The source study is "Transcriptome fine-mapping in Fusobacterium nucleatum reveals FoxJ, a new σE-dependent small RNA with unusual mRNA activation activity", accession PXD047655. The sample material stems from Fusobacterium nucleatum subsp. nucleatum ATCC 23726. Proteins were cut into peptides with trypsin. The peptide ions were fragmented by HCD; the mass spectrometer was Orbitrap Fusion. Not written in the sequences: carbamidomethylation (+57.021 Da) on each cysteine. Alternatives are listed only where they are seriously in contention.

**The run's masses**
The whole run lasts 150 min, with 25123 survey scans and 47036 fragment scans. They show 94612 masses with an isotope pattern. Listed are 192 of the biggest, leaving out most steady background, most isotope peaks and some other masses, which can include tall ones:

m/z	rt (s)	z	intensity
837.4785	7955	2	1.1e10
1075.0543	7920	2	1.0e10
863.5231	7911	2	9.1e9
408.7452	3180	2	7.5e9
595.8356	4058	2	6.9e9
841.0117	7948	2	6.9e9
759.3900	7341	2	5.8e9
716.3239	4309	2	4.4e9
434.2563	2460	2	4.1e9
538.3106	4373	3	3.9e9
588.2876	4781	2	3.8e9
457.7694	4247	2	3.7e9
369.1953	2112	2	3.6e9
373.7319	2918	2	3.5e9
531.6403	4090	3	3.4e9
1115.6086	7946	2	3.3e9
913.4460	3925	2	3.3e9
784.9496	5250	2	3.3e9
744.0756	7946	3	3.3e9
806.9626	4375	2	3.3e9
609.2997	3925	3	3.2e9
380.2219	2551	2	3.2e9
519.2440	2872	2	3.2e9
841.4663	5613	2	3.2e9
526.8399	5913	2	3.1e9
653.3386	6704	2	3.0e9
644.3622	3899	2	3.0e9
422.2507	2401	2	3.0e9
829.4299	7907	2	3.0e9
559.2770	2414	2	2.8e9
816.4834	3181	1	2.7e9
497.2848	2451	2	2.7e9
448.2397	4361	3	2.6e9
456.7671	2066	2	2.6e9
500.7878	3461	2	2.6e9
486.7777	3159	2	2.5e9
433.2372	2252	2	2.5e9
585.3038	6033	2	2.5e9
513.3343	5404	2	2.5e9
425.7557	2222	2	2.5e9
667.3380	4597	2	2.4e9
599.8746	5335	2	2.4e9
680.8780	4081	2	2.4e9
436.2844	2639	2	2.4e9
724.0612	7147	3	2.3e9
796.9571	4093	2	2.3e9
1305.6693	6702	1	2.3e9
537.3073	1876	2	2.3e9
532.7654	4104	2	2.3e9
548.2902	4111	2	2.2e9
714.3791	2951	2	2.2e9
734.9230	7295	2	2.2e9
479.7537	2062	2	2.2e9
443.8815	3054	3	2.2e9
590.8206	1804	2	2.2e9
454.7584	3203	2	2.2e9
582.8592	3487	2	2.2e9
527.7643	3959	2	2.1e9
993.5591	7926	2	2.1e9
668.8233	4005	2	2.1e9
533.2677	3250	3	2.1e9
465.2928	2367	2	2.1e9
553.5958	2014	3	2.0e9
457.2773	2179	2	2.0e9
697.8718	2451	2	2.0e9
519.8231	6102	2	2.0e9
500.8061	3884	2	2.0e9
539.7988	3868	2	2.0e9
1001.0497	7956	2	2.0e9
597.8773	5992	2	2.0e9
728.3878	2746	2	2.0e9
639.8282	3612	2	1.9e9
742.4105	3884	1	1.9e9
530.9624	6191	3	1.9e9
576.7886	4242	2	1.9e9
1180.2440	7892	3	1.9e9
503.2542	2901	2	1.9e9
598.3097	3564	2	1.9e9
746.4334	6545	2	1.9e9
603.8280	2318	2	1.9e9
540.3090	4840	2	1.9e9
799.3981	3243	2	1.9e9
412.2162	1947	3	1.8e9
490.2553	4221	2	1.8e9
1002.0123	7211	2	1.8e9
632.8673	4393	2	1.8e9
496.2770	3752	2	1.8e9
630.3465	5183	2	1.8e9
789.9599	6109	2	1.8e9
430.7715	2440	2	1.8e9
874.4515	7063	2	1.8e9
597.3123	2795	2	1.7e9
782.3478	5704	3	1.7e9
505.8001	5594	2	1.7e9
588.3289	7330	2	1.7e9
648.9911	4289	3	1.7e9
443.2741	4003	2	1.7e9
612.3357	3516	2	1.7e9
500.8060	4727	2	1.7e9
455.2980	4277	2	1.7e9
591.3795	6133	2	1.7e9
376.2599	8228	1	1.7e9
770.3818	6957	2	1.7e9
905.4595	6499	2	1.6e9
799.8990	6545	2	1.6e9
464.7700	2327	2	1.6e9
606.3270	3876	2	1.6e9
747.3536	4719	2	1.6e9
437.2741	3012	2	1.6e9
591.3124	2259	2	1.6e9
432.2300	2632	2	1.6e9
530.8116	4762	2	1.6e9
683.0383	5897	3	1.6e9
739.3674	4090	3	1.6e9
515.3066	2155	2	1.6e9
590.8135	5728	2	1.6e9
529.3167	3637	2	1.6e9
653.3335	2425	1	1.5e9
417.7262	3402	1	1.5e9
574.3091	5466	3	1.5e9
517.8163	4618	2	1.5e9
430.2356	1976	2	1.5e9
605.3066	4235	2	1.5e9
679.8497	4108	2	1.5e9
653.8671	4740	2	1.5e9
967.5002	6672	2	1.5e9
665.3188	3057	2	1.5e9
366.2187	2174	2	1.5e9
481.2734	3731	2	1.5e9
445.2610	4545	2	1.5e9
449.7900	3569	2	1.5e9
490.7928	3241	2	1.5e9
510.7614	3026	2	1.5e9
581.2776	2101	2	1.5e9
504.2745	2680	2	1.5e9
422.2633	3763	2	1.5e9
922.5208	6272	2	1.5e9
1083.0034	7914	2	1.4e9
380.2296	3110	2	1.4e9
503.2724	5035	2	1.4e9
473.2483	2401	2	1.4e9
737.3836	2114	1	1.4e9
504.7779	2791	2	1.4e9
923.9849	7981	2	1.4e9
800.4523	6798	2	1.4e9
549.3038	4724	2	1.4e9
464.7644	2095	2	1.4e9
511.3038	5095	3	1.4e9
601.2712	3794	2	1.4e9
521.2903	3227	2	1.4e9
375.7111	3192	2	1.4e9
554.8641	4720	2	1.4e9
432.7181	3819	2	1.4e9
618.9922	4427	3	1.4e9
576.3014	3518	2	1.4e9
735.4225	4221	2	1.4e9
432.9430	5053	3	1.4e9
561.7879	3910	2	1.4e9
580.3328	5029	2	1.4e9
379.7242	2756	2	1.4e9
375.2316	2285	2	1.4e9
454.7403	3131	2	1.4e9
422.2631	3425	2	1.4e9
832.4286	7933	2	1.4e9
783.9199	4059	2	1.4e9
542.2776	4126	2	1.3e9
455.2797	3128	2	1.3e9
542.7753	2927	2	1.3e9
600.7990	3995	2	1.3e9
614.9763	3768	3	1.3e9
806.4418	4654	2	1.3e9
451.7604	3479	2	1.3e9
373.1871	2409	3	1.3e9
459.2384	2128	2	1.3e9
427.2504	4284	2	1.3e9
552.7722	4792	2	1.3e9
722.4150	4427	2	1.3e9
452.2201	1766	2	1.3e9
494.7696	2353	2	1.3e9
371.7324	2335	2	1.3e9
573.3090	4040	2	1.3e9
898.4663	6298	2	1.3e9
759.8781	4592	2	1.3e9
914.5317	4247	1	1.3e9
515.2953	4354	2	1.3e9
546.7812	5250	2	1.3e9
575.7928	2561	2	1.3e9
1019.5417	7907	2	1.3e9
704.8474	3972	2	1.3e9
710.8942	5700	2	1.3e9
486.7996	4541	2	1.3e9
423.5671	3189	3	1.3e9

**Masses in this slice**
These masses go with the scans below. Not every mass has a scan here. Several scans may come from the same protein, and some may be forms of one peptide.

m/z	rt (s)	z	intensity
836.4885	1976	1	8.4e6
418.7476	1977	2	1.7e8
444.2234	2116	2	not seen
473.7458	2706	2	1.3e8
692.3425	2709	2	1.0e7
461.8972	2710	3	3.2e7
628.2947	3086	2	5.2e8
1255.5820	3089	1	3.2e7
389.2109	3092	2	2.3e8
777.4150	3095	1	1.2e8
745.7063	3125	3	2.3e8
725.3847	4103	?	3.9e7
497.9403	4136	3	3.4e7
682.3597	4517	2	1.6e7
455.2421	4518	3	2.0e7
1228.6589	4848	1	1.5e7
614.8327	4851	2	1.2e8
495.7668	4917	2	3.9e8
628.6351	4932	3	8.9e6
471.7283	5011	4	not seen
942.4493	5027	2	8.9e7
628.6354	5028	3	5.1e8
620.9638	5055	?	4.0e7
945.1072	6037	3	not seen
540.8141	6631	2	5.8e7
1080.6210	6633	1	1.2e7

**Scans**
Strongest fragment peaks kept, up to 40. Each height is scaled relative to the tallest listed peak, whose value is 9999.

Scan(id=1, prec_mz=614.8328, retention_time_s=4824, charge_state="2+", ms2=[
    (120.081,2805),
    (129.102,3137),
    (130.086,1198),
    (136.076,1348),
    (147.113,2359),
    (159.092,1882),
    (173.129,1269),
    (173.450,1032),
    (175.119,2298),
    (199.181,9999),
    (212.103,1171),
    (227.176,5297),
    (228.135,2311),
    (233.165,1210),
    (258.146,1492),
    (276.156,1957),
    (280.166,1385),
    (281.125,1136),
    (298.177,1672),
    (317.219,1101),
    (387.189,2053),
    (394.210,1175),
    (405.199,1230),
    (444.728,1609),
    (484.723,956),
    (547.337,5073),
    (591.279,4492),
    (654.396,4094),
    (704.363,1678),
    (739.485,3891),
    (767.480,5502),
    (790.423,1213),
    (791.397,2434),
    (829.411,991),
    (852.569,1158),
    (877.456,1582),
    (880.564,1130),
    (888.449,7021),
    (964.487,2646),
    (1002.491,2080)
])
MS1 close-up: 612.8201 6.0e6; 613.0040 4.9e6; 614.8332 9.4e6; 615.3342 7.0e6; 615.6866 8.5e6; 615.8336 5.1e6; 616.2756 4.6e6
Assignments: 147.113 is y1 +K, 276.156 is y2 +E, 405.199 is y3 +E, 591.279 is y4 +W, 704.363 is y5 +L, 791.397 is y6 +S, 888.449 is y7 +P, 444.728 is y7 2+, 1002.491 is y8 +N, 227.176 is b2 +IL, 129.102 is y1-H2O, 130.086 is y1-NH3, 258.146 is y2-H2O, 387.189 is y3-H2O, 199.181 is a2, 212.103 is internal NP, 228.135 is internal LN, 280.166 is internal PSL-H2O, 298.177 is internal PSL, 159.092 is imm. W
Peptide: ILNPSLWEEK (confidence 0.99)
Protein: Oxidoreductase, aldo/keto reductase family protein (HMPREF0397_1947, D5RFG2)
Apparently also in the isolation window: VLRDLGLLSSNEPFKR, charge 3, m/z 615.35; its peaks: 175.119 is y1, 547.337 is y4, 654.396 is b6, 767.480 is b7, 790.423 is y6, 877.456 is y7, 880.564 is b8, 964.487 is y8

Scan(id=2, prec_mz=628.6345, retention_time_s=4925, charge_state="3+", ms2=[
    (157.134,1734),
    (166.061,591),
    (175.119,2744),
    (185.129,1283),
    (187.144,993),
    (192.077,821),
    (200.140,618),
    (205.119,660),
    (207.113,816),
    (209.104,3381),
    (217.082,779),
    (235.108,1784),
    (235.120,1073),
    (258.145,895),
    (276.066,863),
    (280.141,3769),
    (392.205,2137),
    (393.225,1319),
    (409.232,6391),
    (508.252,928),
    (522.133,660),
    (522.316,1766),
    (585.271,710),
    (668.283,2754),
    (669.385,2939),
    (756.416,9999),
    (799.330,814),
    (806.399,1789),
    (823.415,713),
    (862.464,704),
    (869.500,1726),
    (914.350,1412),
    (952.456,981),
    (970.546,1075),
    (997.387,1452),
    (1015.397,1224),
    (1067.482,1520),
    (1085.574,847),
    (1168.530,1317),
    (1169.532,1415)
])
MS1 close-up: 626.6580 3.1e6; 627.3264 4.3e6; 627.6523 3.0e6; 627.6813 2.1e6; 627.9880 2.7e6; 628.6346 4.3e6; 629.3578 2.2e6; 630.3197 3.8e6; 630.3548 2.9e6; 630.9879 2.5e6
Assignments: 175.119 is y1 +R, 409.232 is y3 +PH, 205.119 is y3 2+, 522.316 is y4 +L, 669.385 is y5 +F, 756.416 is y6 +S, 869.500 is y7 +I, 970.546 is y8 +T, 1085.574 is y9 +D, 209.104 is b2 +AH, 280.141 is b3 +A, 393.225 is b4 +I, 508.252 is b5 +D, 668.283 is b6 +C, 799.330 is b7 +M, 914.350 is b8 +D, 1015.397 is b9 +T, 392.205 is y3-NH3, 997.387 is b9-H2O, 157.134 is internal AI-CO, 185.129 is internal AI, 207.113 is internal SF-CO, 217.082 is internal DT, 235.108 is internal SF, 235.120 is internal PH, 276.066 is internal DC, 522.133 is internal DCMD
Peptide: AHAIDCMDTISFLPHR (confidence 0.99)
Protein: L-lactate dehydrogenase (ldh, Q8RED8)

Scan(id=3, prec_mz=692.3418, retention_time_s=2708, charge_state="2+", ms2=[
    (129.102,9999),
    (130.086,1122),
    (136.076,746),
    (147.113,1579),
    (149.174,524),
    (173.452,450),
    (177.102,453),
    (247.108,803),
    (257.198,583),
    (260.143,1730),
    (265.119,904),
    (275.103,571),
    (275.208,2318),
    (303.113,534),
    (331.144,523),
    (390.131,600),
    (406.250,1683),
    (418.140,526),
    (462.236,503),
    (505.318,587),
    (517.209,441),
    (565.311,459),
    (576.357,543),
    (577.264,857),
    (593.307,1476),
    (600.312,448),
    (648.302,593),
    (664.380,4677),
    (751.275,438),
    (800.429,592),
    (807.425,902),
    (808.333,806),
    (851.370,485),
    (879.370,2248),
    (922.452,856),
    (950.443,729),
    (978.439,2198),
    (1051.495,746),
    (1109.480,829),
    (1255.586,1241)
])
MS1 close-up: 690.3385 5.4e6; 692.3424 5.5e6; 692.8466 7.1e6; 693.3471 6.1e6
Assignments: 147.113 is y1 +K, 275.208 is y2 +K, 406.250 is y3 +M, 505.318 is y4 +V, 576.357 is y5 +A, 807.425 is y7 +AC, 922.452 is y8 +D, 1051.495 is y9 +E, 1255.586 is y11 +GF, 462.236 is b4, 577.264 is b5 +D, 648.302 is b6 +A, 808.333 is b7 +C, 879.370 is b8 +A, 978.439 is b9 +V, 1109.480 is b10 +M, 129.102 is y1-H2O, 130.086 is y1-NH3, 257.198 is y2-H2O, 851.370 is a8, 950.443 is a9, 260.143 is internal MK, 303.113 is internal ACA, 331.144 is internal CAV, 418.140 is internal DACA
Peptide: KGFEDACAVMKK (confidence 0.99)
Protein: L-lactate dehydrogenase (ldh, Q8RED8)

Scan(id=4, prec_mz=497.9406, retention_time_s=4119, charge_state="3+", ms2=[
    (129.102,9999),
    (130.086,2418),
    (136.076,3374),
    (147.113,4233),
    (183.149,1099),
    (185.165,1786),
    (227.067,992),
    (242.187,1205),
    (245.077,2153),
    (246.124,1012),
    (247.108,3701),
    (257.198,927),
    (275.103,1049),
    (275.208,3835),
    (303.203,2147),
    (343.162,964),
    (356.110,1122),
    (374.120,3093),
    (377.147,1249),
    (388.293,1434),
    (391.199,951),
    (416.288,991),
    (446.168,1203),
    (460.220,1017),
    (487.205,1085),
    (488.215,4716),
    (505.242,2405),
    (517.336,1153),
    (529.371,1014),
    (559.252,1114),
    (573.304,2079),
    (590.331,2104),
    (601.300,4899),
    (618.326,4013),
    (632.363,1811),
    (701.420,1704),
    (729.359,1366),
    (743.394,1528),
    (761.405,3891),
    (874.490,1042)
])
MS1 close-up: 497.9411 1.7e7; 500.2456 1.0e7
Assignments: 147.113 is y1 +K, 275.208 is y2 +K, 388.293 is y3 +I, 517.336 is y4 +E, 632.363 is y5 +D, 761.405 is y6 +E, 874.490 is y7 +I, 391.199 is b3 +KFD, 505.242 is b4 +N, 618.326 is b5 +L, 129.102 is y1-H2O, 130.086 is y1-NH3, 257.198 is y2-H2O, 743.394 is y6-H2O, 488.215 is b4-NH3, 601.300 is b5-NH3, 590.331 is a5, 227.067 is internal ED-H2O, 242.187 is internal IK, 245.077 is internal ED, 343.162 is internal DNL, 356.110 is internal EDE-H2O, 374.120 is internal EDE, 377.147 is internal FDN, 487.205 is internal IEDE
Peptide: KFDNLIEDEIKK (confidence 0.99)
Protein: Oxidoreductase, aldo/keto reductase family protein (HMPREF0397_1947, D5RFG2)

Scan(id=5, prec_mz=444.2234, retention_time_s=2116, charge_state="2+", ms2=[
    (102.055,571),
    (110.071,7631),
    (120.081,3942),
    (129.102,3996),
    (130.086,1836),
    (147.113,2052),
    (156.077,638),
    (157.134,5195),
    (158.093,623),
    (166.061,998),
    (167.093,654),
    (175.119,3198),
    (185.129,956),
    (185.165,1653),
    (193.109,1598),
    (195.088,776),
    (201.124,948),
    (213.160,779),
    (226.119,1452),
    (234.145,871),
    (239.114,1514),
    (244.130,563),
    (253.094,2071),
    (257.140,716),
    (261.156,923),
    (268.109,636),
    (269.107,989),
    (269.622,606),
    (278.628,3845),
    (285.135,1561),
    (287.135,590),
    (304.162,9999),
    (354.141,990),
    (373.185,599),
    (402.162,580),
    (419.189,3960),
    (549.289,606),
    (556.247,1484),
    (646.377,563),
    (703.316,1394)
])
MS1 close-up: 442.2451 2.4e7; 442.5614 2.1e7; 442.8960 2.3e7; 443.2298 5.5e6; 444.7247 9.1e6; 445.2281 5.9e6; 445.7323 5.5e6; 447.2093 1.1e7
Assignments: 175.119 is y1 +R, 304.162 is y2 +E, 419.189 is y3 +N[+0.9840], 556.247 is y4 +H, 278.628 is y4 2+, 703.316 is y5 +F, 185.129 is b2 +AI, 158.093 is y1-NH3, 287.135 is y2-NH3, 402.162 is y3-NH3, 269.622 is y4-H2O 2+, 157.134 is a2, 253.094 is internal HN[+0.9840], 257.140 is internal FH-CO, 285.135 is internal FH, 102.055 is imm. E, 110.071 is imm. H, 120.081 is imm. F
Peptide: AIFHN[+0.9840]ER (confidence 0.99)
Protein: L-lactate dehydrogenase (ldh, Q8RED8)

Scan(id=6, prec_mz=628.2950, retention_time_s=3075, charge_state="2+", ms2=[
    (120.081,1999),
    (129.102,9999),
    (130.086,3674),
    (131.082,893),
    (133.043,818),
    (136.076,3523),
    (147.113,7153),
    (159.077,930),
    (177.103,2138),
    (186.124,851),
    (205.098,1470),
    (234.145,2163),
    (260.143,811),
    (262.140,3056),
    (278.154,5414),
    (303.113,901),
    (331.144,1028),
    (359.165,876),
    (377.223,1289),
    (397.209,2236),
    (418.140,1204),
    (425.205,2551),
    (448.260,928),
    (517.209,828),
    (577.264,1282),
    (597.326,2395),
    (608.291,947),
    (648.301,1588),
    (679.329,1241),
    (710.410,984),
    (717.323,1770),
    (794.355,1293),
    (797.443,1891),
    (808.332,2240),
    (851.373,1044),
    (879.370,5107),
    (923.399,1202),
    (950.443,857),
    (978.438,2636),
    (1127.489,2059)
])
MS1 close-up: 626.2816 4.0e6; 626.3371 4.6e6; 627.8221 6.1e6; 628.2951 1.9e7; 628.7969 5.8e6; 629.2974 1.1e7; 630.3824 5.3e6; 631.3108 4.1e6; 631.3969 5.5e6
Relative to scan 3, the neutral mass is about 128.09 Da lighter. The peaks in common include scan 3's b5, b6, b7, b8, b9 and y1. Shifted by that mass: that scan's y3 to 278.154 (y2 here), y4 to 377.223 (y3 here), y5 to 448.260 (y4 here), y7 to 679.329 (y6 here), y8 to 794.355 (y7 here).
Assignments: 147.113 is y1 +K, 278.154 is y2 +M, 377.223 is y3 +V, 448.260 is y4 +A, 608.291 is y5 +C, 679.329 is y6 +A, 794.355 is y7 +D, 923.399 is y8 +E, 1127.489 is y10 +GF, 186.124 is b2 +KG, 577.264 is b5 +FED, 648.301 is b6 +A, 808.332 is b7 +C, 879.370 is b8 +A, 978.438 is b9 +V, 129.102 is y1-H2O, 130.086 is y1-NH3, 260.143 is y2-H2O, 851.373 is a8, 950.443 is a9, 177.103 is internal GF-CO, 205.098 is internal GF, 303.113 is internal ACA, 331.144 is internal CAV, 418.140 is internal DACA, 120.081 is imm. F, 133.043 is imm. C(cam)
Peptide: KGFEDACAVMK (confidence 0.99)
Protein: L-lactate dehydrogenase (ldh, Q8RED8)

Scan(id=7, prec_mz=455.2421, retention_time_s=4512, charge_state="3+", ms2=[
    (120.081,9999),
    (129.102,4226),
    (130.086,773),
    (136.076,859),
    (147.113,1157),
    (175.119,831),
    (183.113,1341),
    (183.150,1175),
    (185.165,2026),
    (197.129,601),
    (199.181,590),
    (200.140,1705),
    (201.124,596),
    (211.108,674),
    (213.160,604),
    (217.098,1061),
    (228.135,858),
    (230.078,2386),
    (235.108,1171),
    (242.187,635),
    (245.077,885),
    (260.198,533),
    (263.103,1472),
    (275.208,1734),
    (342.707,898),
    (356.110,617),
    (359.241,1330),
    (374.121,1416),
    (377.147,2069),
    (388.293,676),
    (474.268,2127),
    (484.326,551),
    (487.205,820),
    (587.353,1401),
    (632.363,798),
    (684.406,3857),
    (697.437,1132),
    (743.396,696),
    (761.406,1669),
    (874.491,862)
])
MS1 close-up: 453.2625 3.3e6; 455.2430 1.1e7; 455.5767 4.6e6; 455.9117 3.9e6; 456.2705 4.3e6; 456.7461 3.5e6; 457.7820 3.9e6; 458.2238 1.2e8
Against scan 4, the neutral mass is about 128.10 Da lighter. Shared peaks include scan 4's y1, y2, y3, y5, y6 and y7. Moved by the same mass: that scan's b3 to 263.103 (b2 here), b4 to 377.147 (b3 here).
Assignments: 147.113 is y1 +K, 275.208 is y2 +K, 388.293 is y3 +I, 632.363 is y5 +DE, 761.406 is y6 +E, 874.491 is y7 +I, 263.103 is b2 +FD, 377.147 is b3 +N, 129.102 is y1-H2O, 130.086 is y1-NH3, 743.396 is y6-H2O, 235.108 is a2, 356.110 is internal EDE-H2O, 374.121 is internal EDE, 487.205 is internal IEDE, 120.081 is imm. F
Peptide: FDNLIEDEIKK (confidence 0.99)
Protein: Oxidoreductase, aldo/keto reductase family protein (HMPREF0397_1947, D5RFG2)

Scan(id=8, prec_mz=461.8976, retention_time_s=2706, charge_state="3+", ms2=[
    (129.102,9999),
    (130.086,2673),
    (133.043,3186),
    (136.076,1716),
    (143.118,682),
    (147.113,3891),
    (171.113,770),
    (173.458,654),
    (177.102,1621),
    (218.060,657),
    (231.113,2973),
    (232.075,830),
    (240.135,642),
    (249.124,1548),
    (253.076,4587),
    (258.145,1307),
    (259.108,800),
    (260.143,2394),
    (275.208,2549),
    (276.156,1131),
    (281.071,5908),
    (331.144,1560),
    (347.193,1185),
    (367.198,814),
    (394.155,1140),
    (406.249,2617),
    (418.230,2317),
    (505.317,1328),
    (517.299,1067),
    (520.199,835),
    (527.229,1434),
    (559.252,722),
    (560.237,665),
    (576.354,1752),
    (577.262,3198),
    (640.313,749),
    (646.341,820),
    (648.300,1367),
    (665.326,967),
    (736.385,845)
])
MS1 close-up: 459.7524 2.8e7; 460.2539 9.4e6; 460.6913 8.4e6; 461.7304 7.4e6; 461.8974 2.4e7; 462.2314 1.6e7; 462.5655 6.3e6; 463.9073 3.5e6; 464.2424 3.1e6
The same neutral mass as scan 3, in a different charge state and at about the same time. The peaks in common include scan 3's b5, b6, y1, y2, y3, y4 and y5.
Assignments: 147.113 is y1 +K, 275.208 is y2 +K, 406.249 is y3 +M, 505.317 is y4 +V, 576.354 is y5 +A, 736.385 is y6 +C, 577.262 is b5, 648.300 is b6 +A, 129.102 is y1-H2O, 130.086 is y1-NH3, 559.252 is b5-H2O, 560.237 is b5-NH3, 331.144 is internal CAV, 133.043 is imm. C(cam)
Peptide: KGFEDACAVMKK (confidence 0.99)
Protein: L-lactate dehydrogenase (ldh, Q8RED8)
Apparently also in the isolation window: EFEVAAEK, charge 2, m/z 461.73; its peaks: 276.156 is y2, 347.193 is y3, 418.230 is y4, 517.299 is y5, 646.341 is y6

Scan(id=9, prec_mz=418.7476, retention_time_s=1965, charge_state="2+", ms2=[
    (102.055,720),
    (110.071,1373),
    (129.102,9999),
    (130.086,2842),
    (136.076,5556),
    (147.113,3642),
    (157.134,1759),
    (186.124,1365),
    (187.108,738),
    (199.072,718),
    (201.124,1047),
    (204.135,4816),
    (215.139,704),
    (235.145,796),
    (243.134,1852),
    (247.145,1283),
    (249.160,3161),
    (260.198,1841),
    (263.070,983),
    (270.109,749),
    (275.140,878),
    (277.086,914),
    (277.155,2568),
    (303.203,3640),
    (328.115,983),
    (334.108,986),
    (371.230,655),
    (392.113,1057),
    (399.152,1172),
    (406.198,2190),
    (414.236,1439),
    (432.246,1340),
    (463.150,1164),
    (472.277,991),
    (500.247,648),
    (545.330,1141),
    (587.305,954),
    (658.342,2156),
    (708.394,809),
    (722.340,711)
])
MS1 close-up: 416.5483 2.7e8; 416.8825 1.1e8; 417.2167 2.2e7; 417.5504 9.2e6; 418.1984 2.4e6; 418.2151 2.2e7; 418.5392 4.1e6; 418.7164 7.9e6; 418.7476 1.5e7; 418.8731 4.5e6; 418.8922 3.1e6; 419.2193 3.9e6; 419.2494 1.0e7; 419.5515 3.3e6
Assignments: 147.113 is y1 +K, 204.135 is y2 +G, 303.203 is y3 +V, 432.246 is y4 +E, 545.330 is y5 +I, 708.394 is y6 +Y, 129.102 is y1-H2O, 130.086 is y1-NH3, 186.124 is y2-H2O, 187.108 is y2-NH3, 414.236 is y4-H2O, 275.140 is b2-NH3, 406.198 is internal YIE, 102.055 is imm. E, 136.076 is imm. Y
Peptide: KYIEVGK (confidence 0.99)
Protein: L-lactate dehydrogenase (ldh, Q8RED8)

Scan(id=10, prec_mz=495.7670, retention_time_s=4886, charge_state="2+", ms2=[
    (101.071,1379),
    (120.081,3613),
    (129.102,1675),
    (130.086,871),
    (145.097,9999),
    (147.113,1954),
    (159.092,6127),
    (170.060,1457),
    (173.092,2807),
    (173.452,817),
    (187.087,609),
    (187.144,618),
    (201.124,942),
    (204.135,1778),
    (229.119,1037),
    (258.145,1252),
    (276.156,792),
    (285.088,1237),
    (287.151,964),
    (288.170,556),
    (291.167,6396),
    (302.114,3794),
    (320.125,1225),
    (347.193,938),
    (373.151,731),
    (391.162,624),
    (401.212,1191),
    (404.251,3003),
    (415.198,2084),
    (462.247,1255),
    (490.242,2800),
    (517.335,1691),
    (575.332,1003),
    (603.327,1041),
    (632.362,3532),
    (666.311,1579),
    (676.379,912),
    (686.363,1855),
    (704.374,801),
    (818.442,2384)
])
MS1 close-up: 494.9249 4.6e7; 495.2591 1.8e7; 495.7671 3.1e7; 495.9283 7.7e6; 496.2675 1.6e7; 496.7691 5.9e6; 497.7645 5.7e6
Assignments: 147.113 is y1 +K, 204.135 is y2 +G, 291.167 is y3 +S, 404.251 is y4 +I, 517.335 is y5 +I, 632.362 is y6 +D, 818.442 is y7 +W, 173.092 is b2 +TA, 129.102 is y1-H2O, 130.086 is y1-NH3, 401.212 is y7-NH3 2+, 145.097 is a2, 201.124 is internal IS, 229.119 is internal DI, 258.145 is internal ISG, 302.114 is internal WD, 373.151 is internal AWD, 415.198 is internal WDI, 159.092 is imm. W
Peptide: TAWDIISGK (confidence 0.99)
Protein: L-lactate dehydrogenase (ldh, Q8RED8)
Apparently also in the isolation window: FRGELTLGDFAEK, charge 3, m/z 494.92; its peaks: 276.156 is y2, 347.193 is y3, 490.242 is b4, 603.327 is b5, 666.311 is y6, 704.374 is b6

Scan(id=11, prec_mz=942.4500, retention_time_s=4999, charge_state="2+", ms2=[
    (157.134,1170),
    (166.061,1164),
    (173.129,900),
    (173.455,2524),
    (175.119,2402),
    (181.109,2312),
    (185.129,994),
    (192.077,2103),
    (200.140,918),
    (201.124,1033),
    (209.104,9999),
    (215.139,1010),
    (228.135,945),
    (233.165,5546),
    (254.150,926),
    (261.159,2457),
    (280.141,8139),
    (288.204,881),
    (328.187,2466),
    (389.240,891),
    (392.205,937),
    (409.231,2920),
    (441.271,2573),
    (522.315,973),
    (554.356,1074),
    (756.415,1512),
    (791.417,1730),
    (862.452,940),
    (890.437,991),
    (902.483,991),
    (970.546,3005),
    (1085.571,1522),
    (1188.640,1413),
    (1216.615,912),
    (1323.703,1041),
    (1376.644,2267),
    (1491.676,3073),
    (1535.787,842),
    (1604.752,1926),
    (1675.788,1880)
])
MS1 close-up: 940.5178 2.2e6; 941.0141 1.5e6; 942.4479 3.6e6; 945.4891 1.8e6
Same neutral mass as scan 2, at another charge. Shared peaks include that scan's b2, b3, y1, y3, y4, y6, y8 and y9.
Assignments: 175.119 is y1 +R, 409.231 is y3 +PH, 522.315 is y4 +L, 756.415 is y6 +SF, 970.546 is y8 +TI, 1085.571 is y9 +D, 1216.615 is y10 +M, 1376.644 is y11 +C, 1491.676 is y12 +D, 1604.752 is y13 +I, 1675.788 is y14 +A, 209.104 is b2 +AH, 280.141 is b3 +A, 392.205 is y3-NH3, 181.109 is a2, 157.134 is internal AI-CO, 173.129 is internal IS-CO, 185.129 is internal AI, 201.124 is internal IS, 215.139 is internal TI, 233.165 is internal FL-CO, 261.159 is internal FL
Peptide: AHAIDCMDTISFLPHR (confidence 0.99)
Protein: L-lactate dehydrogenase (ldh, Q8RED8)

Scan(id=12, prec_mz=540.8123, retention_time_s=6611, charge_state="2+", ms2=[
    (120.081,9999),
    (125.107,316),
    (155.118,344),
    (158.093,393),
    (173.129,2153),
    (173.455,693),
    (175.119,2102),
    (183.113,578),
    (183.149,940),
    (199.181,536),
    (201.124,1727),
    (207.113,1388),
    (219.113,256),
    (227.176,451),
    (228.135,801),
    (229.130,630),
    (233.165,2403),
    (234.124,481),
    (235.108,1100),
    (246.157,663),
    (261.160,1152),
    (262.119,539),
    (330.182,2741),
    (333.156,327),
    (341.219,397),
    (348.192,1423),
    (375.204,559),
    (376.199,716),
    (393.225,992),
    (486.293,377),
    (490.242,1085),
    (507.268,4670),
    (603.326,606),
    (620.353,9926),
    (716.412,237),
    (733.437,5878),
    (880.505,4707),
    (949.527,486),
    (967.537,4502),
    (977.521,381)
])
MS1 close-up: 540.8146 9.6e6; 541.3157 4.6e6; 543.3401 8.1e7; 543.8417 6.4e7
Assignments: 175.119 is y1 +R, 246.157 is y2 +A, 393.225 is y3 +F, 507.268 is y4 +N, 620.353 is y5 +L, 733.437 is y6 +L, 880.505 is y7 +F, 967.537 is y8 +S, 201.124 is b2 +LS, 348.192 is b3 +F, 158.093 is y1-NH3, 229.130 is y2-NH3, 376.199 is y3-NH3, 490.242 is y4-NH3, 603.326 is y5-NH3, 716.412 is y6-NH3, 949.527 is y8-H2O, 183.113 is b2-H2O, 330.182 is b3-H2O, 173.129 is a2, 199.181 is internal LL-CO, 207.113 is internal SF-CO, 219.113 is internal FA, 227.176 is internal LL, 228.135 is internal LN, 233.165 is internal FL-CO, 234.124 is internal NF-CO, 235.108 is internal SF, 261.160 is internal FL, 262.119 is internal NF, 333.156 is internal NFA, 341.219 is internal LLN, 375.204 is internal LNF, 120.081 is imm. F
Peptide: LSFLLNFAR (confidence 0.99)
Protein: Oxidoreductase, aldo/keto reductase family protein (HMPREF0397_1947, D5RFG2)

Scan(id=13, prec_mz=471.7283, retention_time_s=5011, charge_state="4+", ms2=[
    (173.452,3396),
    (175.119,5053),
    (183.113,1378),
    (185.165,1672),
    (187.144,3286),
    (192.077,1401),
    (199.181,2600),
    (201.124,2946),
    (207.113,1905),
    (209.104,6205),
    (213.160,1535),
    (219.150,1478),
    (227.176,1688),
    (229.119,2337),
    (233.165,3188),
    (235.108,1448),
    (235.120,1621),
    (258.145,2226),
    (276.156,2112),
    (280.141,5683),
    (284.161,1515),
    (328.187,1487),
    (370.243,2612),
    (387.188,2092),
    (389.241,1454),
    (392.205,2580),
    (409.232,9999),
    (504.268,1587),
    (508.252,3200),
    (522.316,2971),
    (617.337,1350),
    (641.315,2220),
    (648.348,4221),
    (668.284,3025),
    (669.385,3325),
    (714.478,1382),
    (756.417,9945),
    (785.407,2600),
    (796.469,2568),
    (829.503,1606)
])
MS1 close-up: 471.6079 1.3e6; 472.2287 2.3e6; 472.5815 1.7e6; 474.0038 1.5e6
The same neutral mass as scan 11, in a different charge state and at about the same time. The peaks in common include scan 11's b2, b3, y1, y3, y4 and y6.
Assignments: 175.119 is y1 +R, 409.232 is y3 +PH, 522.316 is y4 +L, 669.385 is y5 +F, 756.417 is y6 +S, 209.104 is b2 +AH, 280.141 is b3 +A, 508.252 is b5 +ID, 668.284 is b6 +C, 392.205 is y3-NH3, 183.113 is internal IS-H2O, 201.124 is internal IS, 207.113 is internal SF-CO, 235.108 is internal SF, 235.120 is internal PH
Peptide: AHAIDCMDTISFLPHR (confidence 0.99)
Protein: L-lactate dehydrogenase (ldh, Q8RED8)
Apparently also in the isolation window: LDVLIIEK, charge 2, m/z 471.80; its peaks: 229.119 is b2, 276.156 is y2, 328.187 is b3, 389.241 is y3, 714.478 is y6, 829.503 is y7

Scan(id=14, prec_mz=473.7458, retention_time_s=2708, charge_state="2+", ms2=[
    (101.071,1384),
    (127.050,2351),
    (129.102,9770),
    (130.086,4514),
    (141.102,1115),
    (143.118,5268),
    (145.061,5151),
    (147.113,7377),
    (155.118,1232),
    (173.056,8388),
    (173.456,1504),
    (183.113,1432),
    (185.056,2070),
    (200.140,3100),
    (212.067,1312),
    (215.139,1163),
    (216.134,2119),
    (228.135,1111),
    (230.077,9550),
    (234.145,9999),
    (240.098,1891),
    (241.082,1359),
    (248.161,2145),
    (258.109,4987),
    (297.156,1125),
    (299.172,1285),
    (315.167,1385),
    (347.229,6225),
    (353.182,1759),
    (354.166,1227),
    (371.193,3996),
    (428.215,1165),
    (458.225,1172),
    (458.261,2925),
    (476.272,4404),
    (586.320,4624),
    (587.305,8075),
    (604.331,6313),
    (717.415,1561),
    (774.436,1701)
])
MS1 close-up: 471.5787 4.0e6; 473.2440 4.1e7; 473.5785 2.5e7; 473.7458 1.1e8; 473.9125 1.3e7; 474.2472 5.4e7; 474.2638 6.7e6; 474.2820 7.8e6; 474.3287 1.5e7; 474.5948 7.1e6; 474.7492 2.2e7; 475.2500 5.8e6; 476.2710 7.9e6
Assignments: 147.113 is y1 +K, 234.145 is y2 +S, 347.229 is y3 +L, 476.272 is y4 +E, 604.331 is y5 +Q, 717.415 is y6 +I, 774.436 is y7 +G, 173.056 is b2 +DG, 230.077 is b3 +G, 129.102 is y1-H2O, 130.086 is y1-NH3, 216.134 is y2-H2O, 458.261 is y4-H2O, 586.320 is y5-H2O, 587.305 is y5-NH3, 212.067 is b3-H2O, 145.061 is a2, 228.135 is internal GGI, 240.098 is internal QE-H2O, 258.109 is internal QE, 299.172 is internal GIQ, 353.182 is internal IQE-H2O, 371.193 is internal IQE, 428.215 is internal GIQE, 458.225 is internal QELS, 101.071 is imm. Q
Peptide: DGGIQELSK (confidence 0.99)
Protein: L-lactate dehydrogenase (ldh, Q8RED8)

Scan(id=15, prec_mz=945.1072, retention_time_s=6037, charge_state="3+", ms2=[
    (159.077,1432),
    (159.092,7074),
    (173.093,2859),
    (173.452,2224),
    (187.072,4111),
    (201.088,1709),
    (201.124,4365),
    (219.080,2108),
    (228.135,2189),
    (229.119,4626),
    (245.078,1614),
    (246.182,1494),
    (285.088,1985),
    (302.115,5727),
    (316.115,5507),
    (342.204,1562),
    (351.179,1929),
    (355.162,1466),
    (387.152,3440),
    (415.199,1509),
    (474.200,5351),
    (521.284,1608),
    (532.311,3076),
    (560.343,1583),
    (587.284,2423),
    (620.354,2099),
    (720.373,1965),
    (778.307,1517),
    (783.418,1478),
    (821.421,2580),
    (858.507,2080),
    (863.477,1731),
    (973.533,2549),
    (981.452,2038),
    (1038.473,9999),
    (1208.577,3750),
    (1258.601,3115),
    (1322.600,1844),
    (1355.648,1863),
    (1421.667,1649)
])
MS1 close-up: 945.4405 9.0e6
Assignments: 246.182 is y2 +VK, 560.343 is y5 +SNL, 720.373 is y6 +C, 821.421 is y7 +T, 981.452 is y8 +C, 1038.473 is y9 +G, 1208.577 is y11 +GI, 1355.648 is y12 +F, 173.093 is b2 +TA, 474.200 is b4 +WD, 587.284 is b5 +I, 228.135 is internal GIG, 342.204 is internal DII, 415.199 is internal WDI, 159.092 is imm. W
Peptide: TAWDIISGKN[+0.9840]CTEFGIGCTCSNLVK as its M+1 isotope (confidence 0.75); or TAWDIISGKNCTEFGIGCTCSNLVK as its M+2 isotope (confidence 0.15)
Protein: L-lactate dehydrogenase (ldh, Q8RED8)

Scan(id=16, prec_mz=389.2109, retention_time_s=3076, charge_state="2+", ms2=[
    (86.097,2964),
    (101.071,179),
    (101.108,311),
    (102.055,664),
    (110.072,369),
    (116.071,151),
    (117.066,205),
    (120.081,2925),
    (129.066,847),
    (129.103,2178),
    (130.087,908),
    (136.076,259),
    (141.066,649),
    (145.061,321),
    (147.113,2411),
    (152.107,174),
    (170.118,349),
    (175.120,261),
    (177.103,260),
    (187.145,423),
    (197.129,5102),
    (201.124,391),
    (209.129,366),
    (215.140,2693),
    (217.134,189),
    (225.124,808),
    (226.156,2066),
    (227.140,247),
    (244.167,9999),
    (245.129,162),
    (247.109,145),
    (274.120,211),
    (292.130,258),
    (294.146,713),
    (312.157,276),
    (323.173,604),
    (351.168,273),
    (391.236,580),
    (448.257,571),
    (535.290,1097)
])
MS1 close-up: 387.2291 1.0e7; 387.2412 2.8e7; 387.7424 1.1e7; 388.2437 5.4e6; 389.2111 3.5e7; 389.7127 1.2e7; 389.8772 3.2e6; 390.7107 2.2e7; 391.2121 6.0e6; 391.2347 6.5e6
Assignments: 147.113 is y1 +K, 244.167 is y2 +P, 391.236 is y3 +F, 448.257 is y4 +G, 535.290 is y5 +S, 129.103 is y1-H2O, 130.087 is y1-NH3, 226.156 is y2-H2O, 227.140 is y2-NH3, 225.124 is b2-H2O, 312.157 is b3-H2O, 102.055 is a1, 215.140 is a2, 117.066 is internal SG-CO, 145.061 is internal SG, 201.124 is internal LS, 217.134 is internal FP-CO, 245.129 is internal FP, 274.120 is internal SGF-H2O, 292.130 is internal SGF, 86.097 is imm. L/I, 101.108 is imm. K, 120.081 is imm. F
Peptide: ELSGFPK (confidence 0.95)
Protein: L-lactate dehydrogenase (ldh, Q8RED8)

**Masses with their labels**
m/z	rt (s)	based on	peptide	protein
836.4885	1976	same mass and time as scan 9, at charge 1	KYIEVGK	ldh
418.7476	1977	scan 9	KYIEVGK	ldh
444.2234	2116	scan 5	AIFHN[+0.9840]ER	ldh
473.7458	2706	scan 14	DGGIQELSK	ldh
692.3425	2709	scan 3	KGFEDACAVMKK	ldh
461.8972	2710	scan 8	KGFEDACAVMKK	ldh
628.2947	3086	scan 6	KGFEDACAVMK	ldh
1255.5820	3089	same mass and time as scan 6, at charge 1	KGFEDACAVMK	ldh
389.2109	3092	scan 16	ELSGFPK	ldh
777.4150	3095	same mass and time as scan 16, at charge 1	ELSGFPK	ldh
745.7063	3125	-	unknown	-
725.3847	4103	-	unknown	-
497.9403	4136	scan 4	KFDNLIEDEIKK	Oxidoreductase, aldo/keto reductase family protein (D5RFG2)
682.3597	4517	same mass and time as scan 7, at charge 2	FDNLIEDEIKK	Oxidoreductase, aldo/keto reductase family protein (D5RFG2)
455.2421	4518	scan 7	FDNLIEDEIKK	Oxidoreductase, aldo/keto reductase family protein (D5RFG2)
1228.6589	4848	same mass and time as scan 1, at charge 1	ILNPSLWEEK	Oxidoreductase, aldo/keto reductase family protein (D5RFG2)
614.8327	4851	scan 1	ILNPSLWEEK	Oxidoreductase, aldo/keto reductase family protein (D5RFG2)
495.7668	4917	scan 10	TAWDIISGK	ldh
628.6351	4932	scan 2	AHAIDCMDTISFLPHR	ldh
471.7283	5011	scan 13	AHAIDCMDTISFLPHR	ldh
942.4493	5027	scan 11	AHAIDCMDTISFLPHR	ldh
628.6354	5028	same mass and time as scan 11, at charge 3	AHAIDCMDTISFLPHR	ldh
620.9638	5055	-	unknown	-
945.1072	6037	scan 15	TAWDIISGKN[+0.9840]CTEFGIGCTCSNLVK as its M+1 isotope (uncertain)	ldh
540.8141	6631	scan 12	LSFLLNFAR	Oxidoreductase, aldo/keto reductase family protein (D5RFG2)
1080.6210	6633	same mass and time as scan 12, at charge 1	LSFLLNFAR	Oxidoreductase, aldo/keto reductase family protein (D5RFG2)

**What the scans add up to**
- Scans 1, 4, 7 and 12: 4 peptides of Oxidoreductase, aldo/keto reductase family protein (HMPREF0397_1947, D5RFG2). These scans cover residues 207-218, 224-232 and 281-290 of its 290 residues.
- Scans 2, 3, 5, 6, 8, 9, 10, 11, 13, 14, 15 and 16: 9 peptides of L-lactate dehydrogenase (ldh, Q8RED8). These scans cover residues 44-59, 64-72, 132-138, 220-251 and 296-313 of its 318 residues.